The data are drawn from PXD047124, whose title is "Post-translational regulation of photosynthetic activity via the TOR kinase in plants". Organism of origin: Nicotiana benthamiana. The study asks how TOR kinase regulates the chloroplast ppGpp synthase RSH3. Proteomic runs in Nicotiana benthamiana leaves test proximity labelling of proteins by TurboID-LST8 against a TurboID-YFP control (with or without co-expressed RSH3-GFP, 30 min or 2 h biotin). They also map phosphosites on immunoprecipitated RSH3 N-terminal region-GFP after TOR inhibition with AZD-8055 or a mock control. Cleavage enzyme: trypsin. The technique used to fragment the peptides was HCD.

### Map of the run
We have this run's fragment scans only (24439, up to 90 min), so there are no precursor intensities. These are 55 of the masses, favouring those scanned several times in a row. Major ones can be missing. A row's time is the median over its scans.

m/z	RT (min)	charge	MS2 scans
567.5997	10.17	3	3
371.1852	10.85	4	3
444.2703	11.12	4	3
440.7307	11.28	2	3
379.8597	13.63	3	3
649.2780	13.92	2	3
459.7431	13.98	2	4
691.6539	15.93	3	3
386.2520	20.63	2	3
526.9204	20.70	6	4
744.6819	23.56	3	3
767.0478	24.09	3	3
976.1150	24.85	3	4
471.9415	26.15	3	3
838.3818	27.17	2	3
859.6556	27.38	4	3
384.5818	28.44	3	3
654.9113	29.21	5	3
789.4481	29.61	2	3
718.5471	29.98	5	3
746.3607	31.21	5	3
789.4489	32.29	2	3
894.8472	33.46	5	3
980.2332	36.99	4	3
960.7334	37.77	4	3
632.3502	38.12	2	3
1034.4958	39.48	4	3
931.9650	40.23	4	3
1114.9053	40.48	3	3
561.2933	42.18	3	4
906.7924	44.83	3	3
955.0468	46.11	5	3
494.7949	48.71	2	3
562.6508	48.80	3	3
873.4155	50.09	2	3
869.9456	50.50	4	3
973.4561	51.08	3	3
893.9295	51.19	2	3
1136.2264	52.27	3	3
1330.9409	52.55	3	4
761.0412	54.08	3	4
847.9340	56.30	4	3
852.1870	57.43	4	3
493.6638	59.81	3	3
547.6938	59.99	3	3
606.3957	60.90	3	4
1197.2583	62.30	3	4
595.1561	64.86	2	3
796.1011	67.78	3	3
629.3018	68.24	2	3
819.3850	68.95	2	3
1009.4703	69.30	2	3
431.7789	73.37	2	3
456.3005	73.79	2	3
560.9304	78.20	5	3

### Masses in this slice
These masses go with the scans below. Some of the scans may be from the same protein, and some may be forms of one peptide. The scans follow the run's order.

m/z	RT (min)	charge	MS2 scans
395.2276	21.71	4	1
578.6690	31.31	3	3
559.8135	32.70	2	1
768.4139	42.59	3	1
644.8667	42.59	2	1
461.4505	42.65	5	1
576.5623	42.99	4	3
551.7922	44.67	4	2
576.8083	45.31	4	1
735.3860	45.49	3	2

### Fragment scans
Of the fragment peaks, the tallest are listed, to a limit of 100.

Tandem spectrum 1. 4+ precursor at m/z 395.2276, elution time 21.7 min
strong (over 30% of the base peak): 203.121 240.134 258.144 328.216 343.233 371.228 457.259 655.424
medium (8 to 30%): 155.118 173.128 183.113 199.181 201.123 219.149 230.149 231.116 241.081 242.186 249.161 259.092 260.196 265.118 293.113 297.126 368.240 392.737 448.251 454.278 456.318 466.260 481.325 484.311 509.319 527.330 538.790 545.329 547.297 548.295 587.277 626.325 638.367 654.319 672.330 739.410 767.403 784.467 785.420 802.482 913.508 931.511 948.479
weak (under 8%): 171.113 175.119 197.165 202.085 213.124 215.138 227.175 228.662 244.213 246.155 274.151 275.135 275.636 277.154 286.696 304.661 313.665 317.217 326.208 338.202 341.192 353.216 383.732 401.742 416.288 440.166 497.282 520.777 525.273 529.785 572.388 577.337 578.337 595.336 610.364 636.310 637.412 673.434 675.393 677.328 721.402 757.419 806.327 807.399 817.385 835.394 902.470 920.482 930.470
Peak labels: 260.20 y(2) +LK; 416.29 y(4) +GV; 572.39 y(5) +R; 286.70 y(5)(2+); 673.43 y(6) +T; 802.48 y(7) +E; 401.74 y(7)(2+); 931.51 y(8) +E; 466.26 y(8)(2+); 201.12 b(2) +IS; 258.14 b(3) +G; 371.23 b(4) +L; 484.31 b(5) +I; 242.19 y(2)-H2O; 655.42 y(6)-H2O; 328.22 y(6)-H2O(2+); 784.47 y(7)-H2O; 392.74 y(7)-H2O(2+); 913.51 y(8)-H2O; 457.26 y(8)-H2O(2+); 538.79 y(9)-H2O(2+); 595.34 y(10)-H2O(2+); 183.11 b(2)-H2O; 240.13 b(3)-H2O; 353.22 b(4)-H2O; 173.13 a(2); 230.15 a(3); 343.23 a(4); 456.32 a(5); 171.11 internal GL; 199.18 internal LI-CO; 227.18 internal LI; 241.08 internal EE-H2O; 249.16 internal IY-CO; 259.09 internal EE; 265.12 internal YE-CO; 277.15 internal IY; 293.11 internal YE
Assignment: ISGLIYEETRGVLK
Posterior probability: 0.99

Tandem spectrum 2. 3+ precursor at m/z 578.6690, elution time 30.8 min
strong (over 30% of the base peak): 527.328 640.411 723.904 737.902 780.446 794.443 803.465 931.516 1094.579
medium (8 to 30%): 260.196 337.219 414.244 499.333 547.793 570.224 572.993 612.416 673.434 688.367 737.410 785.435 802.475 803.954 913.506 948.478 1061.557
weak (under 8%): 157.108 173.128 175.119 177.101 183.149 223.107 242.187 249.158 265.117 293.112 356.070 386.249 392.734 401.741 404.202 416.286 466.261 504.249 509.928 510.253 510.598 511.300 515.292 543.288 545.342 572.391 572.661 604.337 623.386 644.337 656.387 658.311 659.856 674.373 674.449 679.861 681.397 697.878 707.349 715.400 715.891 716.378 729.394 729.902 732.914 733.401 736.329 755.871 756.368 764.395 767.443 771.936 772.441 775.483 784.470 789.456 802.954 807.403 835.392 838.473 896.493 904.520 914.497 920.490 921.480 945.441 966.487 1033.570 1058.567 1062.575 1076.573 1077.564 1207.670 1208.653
Relative to scan 1, the neutral mass is about 156.10 Da heavier. Recurring here: scan 1's y(2), y(4), y(5), y(6), y(7), y(7)(2+), y(8) and y(8)(2+). Shifted by that mass: that scan's b(3) to 414.24 (b(4) here), b(4) to 527.33 (b(5) here), b(5) to 640.41 (b(6) here).
Peak labels: 260.20 y(2) +LK; 416.29 y(4) +GV; 572.39 y(5) +R; 673.43 y(6) +T; 337.22 y(6)(2+); 802.48 y(7) +E; 401.74 y(7)(2+); 931.52 y(8) +E; 466.26 y(8)(2+); 1094.58 y(9) +Y; 547.79 y(9)(2+); 1207.67 y(10) +I; 604.34 y(10)(2+); 414.24 b(4); 527.33 b(5) +L; 640.41 b(6) +I; 1061.56 b(9) +YEE; 659.86 b(11)(2+) +TR; 688.37 b(12)(2+) +G; 737.90 b(13)(2+) +V; 794.44 b(14)(2+) +L; 242.19 y(2)-H2O; 784.47 y(7)-H2O; 392.73 y(7)-H2O(2+); 913.51 y(8)-H2O; 1076.57 y(9)-H2O; 723.90 y(13)-H2O(2+); 780.45 y(14)-H2O(2+); 623.39 b(6)-NH3; 729.39 b(13)-NH3(2+); 785.44 b(14)-H2O(2+); 386.25 a(4); 499.33 a(5); 612.42 a(6); 1033.57 a(9); 572.66 p-H2O(3+); 572.99 p-NH3(3+); 265.12 internal YE-CO; 293.11 internal YE; 729.90 b(13)-NH3(2+) isotope
Assignment: RISGLIYEETRGVLK
Posterior probability: 0.99

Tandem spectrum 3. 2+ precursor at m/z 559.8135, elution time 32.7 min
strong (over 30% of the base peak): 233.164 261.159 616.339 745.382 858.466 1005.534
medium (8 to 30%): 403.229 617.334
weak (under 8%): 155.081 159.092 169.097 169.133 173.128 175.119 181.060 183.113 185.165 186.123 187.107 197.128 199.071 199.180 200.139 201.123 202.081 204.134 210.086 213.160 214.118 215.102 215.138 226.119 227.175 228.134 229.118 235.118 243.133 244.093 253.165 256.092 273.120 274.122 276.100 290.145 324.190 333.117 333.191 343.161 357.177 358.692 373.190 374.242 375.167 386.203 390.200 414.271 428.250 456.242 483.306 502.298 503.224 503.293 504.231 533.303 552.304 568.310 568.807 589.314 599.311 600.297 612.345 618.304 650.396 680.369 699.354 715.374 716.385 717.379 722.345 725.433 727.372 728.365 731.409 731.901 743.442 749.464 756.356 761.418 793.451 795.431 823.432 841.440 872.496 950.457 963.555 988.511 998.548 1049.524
Peak labels: 290.15 y(2) +RD; 403.23 y(3) +I; 502.30 y(4) +V; 616.34 y(5) +N; 745.38 y(6) +E; 373.19 y(6)(2+); 858.47 y(7) +L; 1005.53 y(8) +F; 261.16 b(2) +IF; 374.24 b(3) +L; 273.12 y(2)-NH3; 386.20 y(3)-NH3; 727.37 y(6)-H2O; 841.44 y(7)-NH3; 988.51 y(8)-NH3; 600.30 b(5)-NH3; 233.16 a(2); 185.17 internal VI-CO; 186.12 internal NV-CO; 213.16 internal VI; 214.12 internal NV; 215.14 internal LE-CO; 243.13 internal LE; 244.09 internal EN; 343.16 internal ENV; 357.18 internal LEN; 390.20 internal FLE; 456.24 internal LENV; 483.31 internal NVIR
Assignment: IFLENVIRD
Posterior probability: 0.99

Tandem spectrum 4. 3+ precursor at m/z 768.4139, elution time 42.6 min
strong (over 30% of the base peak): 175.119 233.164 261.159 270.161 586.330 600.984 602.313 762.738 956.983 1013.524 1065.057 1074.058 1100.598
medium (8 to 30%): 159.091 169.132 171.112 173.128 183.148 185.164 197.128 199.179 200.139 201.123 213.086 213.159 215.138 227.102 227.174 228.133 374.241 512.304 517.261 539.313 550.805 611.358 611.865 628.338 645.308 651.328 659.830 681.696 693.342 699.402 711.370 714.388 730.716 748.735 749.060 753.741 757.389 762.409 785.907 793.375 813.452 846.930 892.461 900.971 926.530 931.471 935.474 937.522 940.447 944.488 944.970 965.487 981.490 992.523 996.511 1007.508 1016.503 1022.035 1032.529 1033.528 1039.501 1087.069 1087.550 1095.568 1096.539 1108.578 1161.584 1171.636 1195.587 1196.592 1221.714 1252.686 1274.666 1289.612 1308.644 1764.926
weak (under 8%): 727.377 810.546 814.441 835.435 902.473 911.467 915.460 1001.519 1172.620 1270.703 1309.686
Against scan 3, the neutral mass is about 1184.61 Da heavier. Shared peaks include that scan's b(2) and b(3). Shifted by that mass, divided by the ion's charge: that scan's y(6)(2+) to 965.49 (y(16)(2+) here).
Peak labels: 175.12 y(1) +R; 539.31 y(4) +HAR; 270.16 y(4)(2+); 1033.53 y(8); 517.26 y(8)(2+); 602.31 y(10)(2+) +AV; 659.83 y(11)(2+) +D; 900.97 y(15)(2+); 965.49 y(16)(2+) +E; 1022.04 y(17)(2+) +L; 681.70 y(17)(3+); 1095.57 y(18)(2+) +F; 730.72 y(18)(3+); 261.16 b(2) +IF; 374.24 b(3) +L; 1100.60 b(9); 550.81 b(9)(2+); 1171.64 b(10) +A; 586.33 b(10)(2+); 1270.70 b(11) +V; 1764.93 b(15); 1065.06 b(18)(2+) +HAR; 651.33 y(5)-NH3; 785.91 y(13)-NH3(2+); 835.44 y(14)-NH3(2+); 892.46 y(15)-NH3(2+); 956.98 y(16)-NH3(2+); 1013.52 y(17)-NH3(2+); 1087.07 y(18)-NH3(2+); 1252.69 b(11)-H2O; 233.16 a(2); 762.41 p-H2O(3+); 762.74 p-NH3(3+); 171.11 internal AV; 173.13 internal VT-CO; 185.16 internal VI-CO; 201.12 internal VT; 213.16 internal VI
Assignment: IFLENVIRDAVTYTEHARR
Posterior probability: 0.99

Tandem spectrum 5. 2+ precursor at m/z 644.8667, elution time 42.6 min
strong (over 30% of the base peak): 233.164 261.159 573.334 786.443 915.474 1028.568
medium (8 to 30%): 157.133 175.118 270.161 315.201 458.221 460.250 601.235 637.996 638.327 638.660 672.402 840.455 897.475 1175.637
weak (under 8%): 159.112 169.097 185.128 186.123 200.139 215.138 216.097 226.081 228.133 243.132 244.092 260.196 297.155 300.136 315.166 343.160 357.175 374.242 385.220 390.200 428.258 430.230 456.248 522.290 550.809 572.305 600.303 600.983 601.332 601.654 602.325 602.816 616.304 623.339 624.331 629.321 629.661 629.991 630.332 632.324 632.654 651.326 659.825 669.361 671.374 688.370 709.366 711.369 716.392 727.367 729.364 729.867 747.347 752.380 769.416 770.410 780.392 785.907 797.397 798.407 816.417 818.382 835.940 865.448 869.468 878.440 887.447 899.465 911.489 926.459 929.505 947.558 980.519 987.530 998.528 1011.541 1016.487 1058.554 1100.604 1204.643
Compared with scan 3, this peptide measures about 170.11 Da heavier. Recurring here: that scan's b(2) and b(3). Shifted by that mass: scan 3's y(2) to 460.25 (y(4) here), y(3) to 573.33 (y(5) here), y(4) to 672.40 (y(6) here), y(5) to 786.44 (y(7) here), y(7) to 1028.57 (y(9) here).
Peak labels: 460.25 y(4); 573.33 y(5) +I; 672.40 y(6) +V; 786.44 y(7) +N; 1028.57 y(9) +LE; 1175.64 y(10) +F; 261.16 b(2) +IF; 374.24 b(3) +L; 716.39 b(6) +ENV; 1100.60 b(9) +IRD; 550.81 b(9)(2+); 769.42 y(7)-NH3; 897.48 y(8)-H2O; 1011.54 y(9)-NH3; 600.30 b(5)-NH3; 233.16 a(2); 215.14 internal LE-CO; 216.10 internal EN-CO; 226.08 internal EN-H2O; 243.13 internal LE; 244.09 internal EN; 343.16 internal ENV; 357.18 internal LEN; 385.22 internal IRD; 390.20 internal FLE
Assignment: IFLENVIRDAV
Posterior probability: 0.99

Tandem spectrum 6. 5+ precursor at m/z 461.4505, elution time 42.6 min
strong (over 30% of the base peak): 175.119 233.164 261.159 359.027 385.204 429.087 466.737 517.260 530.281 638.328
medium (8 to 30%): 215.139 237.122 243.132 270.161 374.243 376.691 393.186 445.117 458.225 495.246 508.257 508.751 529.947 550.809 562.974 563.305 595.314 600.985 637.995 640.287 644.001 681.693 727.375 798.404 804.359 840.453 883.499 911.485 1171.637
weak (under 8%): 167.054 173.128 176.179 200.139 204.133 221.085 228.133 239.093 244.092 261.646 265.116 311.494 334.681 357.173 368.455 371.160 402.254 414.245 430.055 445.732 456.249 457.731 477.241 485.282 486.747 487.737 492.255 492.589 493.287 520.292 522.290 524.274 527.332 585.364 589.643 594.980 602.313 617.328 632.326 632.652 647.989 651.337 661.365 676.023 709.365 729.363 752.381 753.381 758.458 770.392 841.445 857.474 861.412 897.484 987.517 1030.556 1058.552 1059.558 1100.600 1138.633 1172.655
Same neutral mass as scan 4, at another charge and at about the same time. Shared peaks include that scan's b(9), b(9)(2+), b(10), y(1), y(4)(2+), y(8)(2+), y(10)(2+) and y(17)(3+).
Peak labels: 175.12 y(1) +R; 402.25 y(3) +AR; 270.16 y(4)(2+) +H; 334.68 y(5)(2+) +E; 385.20 y(6)(2+) +T; 466.74 y(7)(2+) +Y; 311.49 y(7)(3+); 517.26 y(8)(2+) +T; 602.31 y(10)(2+) +AV; 492.26 y(12)(3+) +RD; 529.95 y(13)(3+) +I; 562.97 y(14)(3+) +V; 600.99 y(15)(3+) +N; 644.00 y(16)(3+) +E; 681.69 y(17)(3+) +L; 261.16 b(2) +IF; 374.24 b(3) +L; 617.33 b(5) +EN; 493.29 b(8)(2+) +VIR; 1100.60 b(9) +D; 550.81 b(9)(2+); 1171.64 b(10) +A; 522.29 y(4)-NH3; 261.65 y(4)-NH3(2+); 651.34 y(5)-NH3; 752.38 y(6)-NH3; 376.69 y(6)-NH3(2+); 457.73 y(7)-H2O(2+); 458.23 y(7)-NH3(2+); 508.26 y(8)-H2O(2+); 508.75 y(8)-NH3(2+); 729.36 y(12)-NH3(2+); 485.28 b(4)-H2O; 233.16 a(2); 215.14 internal LE-CO; 237.12 internal TY-CO; 243.13 internal LE; 244.09 internal EN; 265.12 internal TY; 492.59 y(12)(3+) isotope; 530.28 y(13)(3+) isotope; 563.31 y(14)(3+) isotope
Assignment: IFLENVIRDAVTYTEHARR
Posterior probability: 0.99

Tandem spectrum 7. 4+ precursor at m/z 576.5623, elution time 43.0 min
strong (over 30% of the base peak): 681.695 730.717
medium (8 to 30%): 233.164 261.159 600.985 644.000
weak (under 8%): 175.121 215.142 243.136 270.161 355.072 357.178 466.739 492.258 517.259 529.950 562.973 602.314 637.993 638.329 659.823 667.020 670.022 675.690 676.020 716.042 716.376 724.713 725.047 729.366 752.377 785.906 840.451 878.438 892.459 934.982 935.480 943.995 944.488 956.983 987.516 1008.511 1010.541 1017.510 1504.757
The same neutral mass as scan 4, at another charge and at about the same time. Recurring here: scan 4's b(2), y(1), y(4)(2+), y(8)(2+), y(10)(2+), y(11)(2+), y(17)(3+) and y(18)(3+).
Peak labels: 175.12 y(1) +R; 270.16 y(4)(2+) +HAR; 466.74 y(7)(2+) +YTE; 517.26 y(8)(2+) +T; 602.31 y(10)(2+) +AV; 659.82 y(11)(2+) +D; 492.26 y(12)(3+) +R; 529.95 y(13)(3+) +I; 562.97 y(14)(3+) +V; 600.99 y(15)(3+) +N; 644.00 y(16)(3+) +E; 681.70 y(17)(3+) +L; 730.72 y(18)(3+) +F; 261.16 b(2) +IF; 752.38 y(6)-NH3; 729.37 y(12)-NH3(2+); 785.91 y(13)-NH3(2+); 892.46 y(15)-NH3(2+); 956.98 y(16)-NH3(2+); 233.16 a(2); 357.18 internal LEN
Assignment: IFLENVIRDAVTYTEHARR
Posterior probability: 0.99

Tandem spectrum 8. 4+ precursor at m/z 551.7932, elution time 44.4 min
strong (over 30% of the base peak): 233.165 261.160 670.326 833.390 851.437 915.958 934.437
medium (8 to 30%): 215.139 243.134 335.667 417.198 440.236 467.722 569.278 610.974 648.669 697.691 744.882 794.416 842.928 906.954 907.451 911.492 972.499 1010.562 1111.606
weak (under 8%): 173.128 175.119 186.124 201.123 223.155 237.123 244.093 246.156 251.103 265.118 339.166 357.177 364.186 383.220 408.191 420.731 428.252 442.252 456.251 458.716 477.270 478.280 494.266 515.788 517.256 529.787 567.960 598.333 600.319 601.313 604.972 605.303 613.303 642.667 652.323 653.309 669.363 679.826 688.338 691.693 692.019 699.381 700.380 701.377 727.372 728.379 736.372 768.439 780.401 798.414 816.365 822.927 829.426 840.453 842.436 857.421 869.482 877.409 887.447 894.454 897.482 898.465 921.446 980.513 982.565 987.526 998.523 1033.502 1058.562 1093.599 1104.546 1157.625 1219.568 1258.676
Relative to scan 6, the neutral mass is about 99.07 Da lighter. Recurring here: scan 6's b(2) and y(1). Shifted by that mass, divided by the ion's charge: scan 6's y(6)(2+) to 335.67 (y(5)(2+) here), y(7)(2+) to 417.20 (y(6)(2+) here), y(8)(2+) to 467.72 (y(7)(2+) here), y(15)(3+) to 567.96 (y(14)(3+) here), y(16)(3+) to 610.97 (y(15)(3+) here).
Peak labels: 175.12 y(1) +R; 246.16 y(2) +A; 440.24 y(3) +H[Carbamidomethyl]; 569.28 y(4) +E; 670.33 y(5) +T; 335.67 y(5)(2+); 833.39 y(6) +Y; 417.20 y(6)(2+); 934.44 y(7) +T; 467.72 y(7)(2+); 1033.50 y(8) +V; 517.26 y(8)(2+); 1104.55 y(9) +A; 1219.57 y(10) +D; 688.34 y(11)(2+) +R; 744.88 y(12)(2+) +I; 794.42 y(13)(2+) +V; 851.44 y(14)(2+) +N; 567.96 y(14)(3+); 915.96 y(15)(2+) +E; 610.97 y(15)(3+); 972.50 y(16)(2+) +L; 648.67 y(16)(3+); 697.69 y(17)(3+) +F; 261.16 b(2) +IF; 816.37 y(6)-NH3; 408.19 y(6)-H2O(2+); 458.72 y(7)-H2O(2+); 679.83 y(11)-NH3(2+); 736.37 y(12)-NH3(2+); 842.44 y(14)-H2O(2+); 842.93 y(14)-NH3(2+); 906.95 y(15)-H2O(2+); 907.45 y(15)-NH3(2+); 233.17 a(2); 173.13 internal VT-CO; 201.12 internal VT; 215.14 internal LE-CO; 237.12 internal TY-CO; 243.13 internal LE; 244.09 internal EN; 265.12 internal TY; 339.17 internal LEN-H2O; 357.18 internal LEN; 364.19 internal VTY
Assignment: IFLENVIRDAVTYTEH[Carbamidomethyl]AR
Posterior probability: 0.75

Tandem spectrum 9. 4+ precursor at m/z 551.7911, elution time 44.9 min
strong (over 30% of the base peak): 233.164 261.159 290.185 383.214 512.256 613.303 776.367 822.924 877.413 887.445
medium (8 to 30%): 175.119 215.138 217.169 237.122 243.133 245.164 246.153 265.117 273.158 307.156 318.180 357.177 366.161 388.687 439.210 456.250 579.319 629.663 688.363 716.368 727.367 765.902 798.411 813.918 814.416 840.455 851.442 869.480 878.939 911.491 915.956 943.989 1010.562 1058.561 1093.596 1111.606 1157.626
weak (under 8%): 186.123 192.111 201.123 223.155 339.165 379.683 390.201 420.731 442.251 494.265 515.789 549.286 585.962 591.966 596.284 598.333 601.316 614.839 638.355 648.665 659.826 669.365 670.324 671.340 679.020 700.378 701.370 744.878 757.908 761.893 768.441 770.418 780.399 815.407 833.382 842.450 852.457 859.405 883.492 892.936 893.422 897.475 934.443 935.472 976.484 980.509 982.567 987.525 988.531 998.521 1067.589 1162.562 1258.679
Peak labels: 175.12 y(1) +R; 246.15 y(2) +A; 383.21 y(3) +H; 192.11 y(3)(2+); 512.26 y(4) +E; 613.30 y(5) +T; 307.16 y(5)(2+); 776.37 y(6) +Y; 388.69 y(6)(2+); 877.41 y(7) +T; 439.21 y(7)(2+); 976.48 y(8) +V; 659.83 y(11)(2+) +RDA; 716.37 y(12)(2+) +I; 765.90 y(13)(2+) +V; 822.92 y(14)(2+) +N; 887.45 y(15)(2+) +E; 591.97 y(15)(3+); 943.99 y(16)(2+) +L; 629.66 y(16)(3+); 318.18 b(2) +[Carbamidomethyl]-IF; 1157.63 b(9); 579.32 b(9)(2+); 614.84 b(10)(2+) +A; 379.68 y(6)-H2O(2+); 859.41 y(7)-H2O; 813.92 y(14)-H2O(2+); 814.42 y(14)-NH3(2+); 878.94 y(15)-NH3(2+); 935.47 y(16)-NH3(2+); 869.48 b(7)-NH3; 290.19 a(2); 201.12 internal VT; 215.14 internal LE-CO; 233.16 internal FL-CO; 237.12 internal TY-CO; 243.13 internal LE; 261.16 internal FL; 265.12 internal TY; 339.17 internal LEN-H2O; 357.18 internal LEN; 390.20 internal FLE
Assignment: [Carbamidomethyl]-IFLENVIRDAVTYTEHAR
Posterior probability: 0.55

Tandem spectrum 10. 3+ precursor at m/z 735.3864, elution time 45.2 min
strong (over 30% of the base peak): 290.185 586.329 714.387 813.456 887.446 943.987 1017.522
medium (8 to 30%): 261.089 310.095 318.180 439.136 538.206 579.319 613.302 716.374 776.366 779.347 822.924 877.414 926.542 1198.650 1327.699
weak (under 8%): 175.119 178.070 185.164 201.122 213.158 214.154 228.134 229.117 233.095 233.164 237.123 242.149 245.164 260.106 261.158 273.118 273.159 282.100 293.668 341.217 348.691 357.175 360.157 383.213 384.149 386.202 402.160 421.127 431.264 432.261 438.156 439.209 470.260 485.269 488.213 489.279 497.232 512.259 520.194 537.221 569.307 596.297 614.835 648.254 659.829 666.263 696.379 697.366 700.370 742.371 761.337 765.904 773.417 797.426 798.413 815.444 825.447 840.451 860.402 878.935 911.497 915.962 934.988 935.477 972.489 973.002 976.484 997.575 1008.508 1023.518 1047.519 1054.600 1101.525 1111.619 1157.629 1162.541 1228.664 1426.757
Peak labels: 175.12 y(1) +R; 383.21 y(3) +HA; 512.26 y(4) +E; 613.30 y(5) +T; 776.37 y(6) +Y; 877.41 y(7) +T; 439.21 y(7)(2+); 976.48 y(8) +V; 1047.52 y(9) +A; 1162.54 y(10) +D; 659.83 y(11)(2+) +R; 716.37 y(12)(2+) +I; 765.90 y(13)(2+) +V; 822.92 y(14)(2+) +N; 887.45 y(15)(2+) +E; 943.99 y(16)(2+) +L; 1017.52 y(17)(2+) +F; 318.18 b(2) +[Carbamidomethyl]-IF; 431.26 b(3) +L; 773.42 b(6) +ENV; 1157.63 b(9) +IRD; 579.32 b(9)(2+); 1228.66 b(10) +A; 614.84 b(10)(2+); 878.94 y(15)-NH3(2+); 934.99 y(16)-H2O(2+); 935.48 y(16)-NH3(2+); 1008.51 y(17)-H2O(2+); 290.19 a(2); 185.16 internal VI-CO; 201.12 internal VT; 213.16 internal VI; 233.16 internal FL-CO; 261.16 internal FL; 357.18 internal LEN
Assignment: [Carbamidomethyl]-IFLENVIRDAVTYTEHAR
Posterior probability: 0.85

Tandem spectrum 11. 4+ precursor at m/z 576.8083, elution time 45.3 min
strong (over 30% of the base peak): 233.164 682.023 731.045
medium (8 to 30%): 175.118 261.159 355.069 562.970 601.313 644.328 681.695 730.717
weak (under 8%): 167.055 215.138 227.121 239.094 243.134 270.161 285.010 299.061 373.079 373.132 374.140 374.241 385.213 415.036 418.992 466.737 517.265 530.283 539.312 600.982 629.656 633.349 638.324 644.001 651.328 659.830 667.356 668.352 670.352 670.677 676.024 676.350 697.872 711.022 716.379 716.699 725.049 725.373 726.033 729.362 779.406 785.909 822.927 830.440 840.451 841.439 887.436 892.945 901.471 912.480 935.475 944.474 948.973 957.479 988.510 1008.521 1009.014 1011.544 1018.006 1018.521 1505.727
Against scan 7, this peptide measures about 0.98 Da heavier. The peaks in common include scan 7's b(2), y(1), y(4)(2+), y(7)(2+), y(8)(2+), y(11)(2+) and y(14)(3+). Moved by the same mass, divided by the ion's charge: that scan's y(15)(3+) to 601.31, y(16)(3+) to 644.33, y(17)(3+) to 682.02, y(18)(3+) to 731.05.
Peak labels: 175.12 y(1) +R; 539.31 y(4) +HAR; 270.16 y(4)(2+); 668.35 y(5) +E; 466.74 y(7)(2+) +YT; 517.27 y(8)(2+) +T; 659.83 y(11)(2+) +DAV; 562.97 y(14)(3+) +VIR; 901.47 y(15)(2+) +N[Deamidated]; 601.31 y(15)(3+); 644.33 y(16)(3+) +E; 682.02 y(17)(3+) +L; 731.05 y(18)(3+) +F; 261.16 b(2) +IF; 374.24 b(3) +L; 651.33 y(5)-NH3; 729.36 y(12)-NH3(2+); 785.91 y(13)-NH3(2+); 892.95 y(15)-NH3(2+); 957.48 y(16)-NH3(2+); 233.16 a(2); 215.14 internal LE-CO; 243.13 internal LE
Assignment: IFLEN[Deamidated]VIRDAVTYTEHARR
Posterior probability: 0.90

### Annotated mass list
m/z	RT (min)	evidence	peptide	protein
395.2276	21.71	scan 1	ISGLIYEETRGVLK	Histone H4 (A0A1U7Z0C3)
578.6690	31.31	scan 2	RISGLIYEETRGVLK	Histone H4 (A0A1U7Z0C3)
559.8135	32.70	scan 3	IFLENVIRD	Histone H4 (A0A1U7Z0C3)
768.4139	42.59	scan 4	IFLENVIRDAVTYTEHARR	Histone H4 (A0A1U7Z0C3)
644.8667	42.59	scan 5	IFLENVIRDAV	Histone H4 (A0A1U7Z0C3)
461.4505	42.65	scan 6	IFLENVIRDAVTYTEHARR	Histone H4 (A0A1U7Z0C3)
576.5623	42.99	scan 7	IFLENVIRDAVTYTEHARR	Histone H4 (A0A1U7Z0C3)
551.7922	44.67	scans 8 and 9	IFLENVIRDAVTYTEH[Carbamidomethyl]AR (uncertain)	Histone H4 (A0A1U7Z0C3), if the peptide is right
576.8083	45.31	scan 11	IFLEN[Deamidated]VIRDAVTYTEHARR	Histone H4 (A0A1U7Z0C3)
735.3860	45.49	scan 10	[Carbamidomethyl]-IFLENVIRDAVTYTEHAR	Histone H4 (A0A1U7Z0C3)

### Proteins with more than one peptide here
- Scans 1, 2, 3, 4, 5, 6, 7, 10 and 11: 6 peptides of Histone H4 (LOC104249611, A0A1U7Z0C3, Nicotiana sylvestris). These scans cover residues 46-79 of its 311 residues. Scans 8 and 9 may belong here too.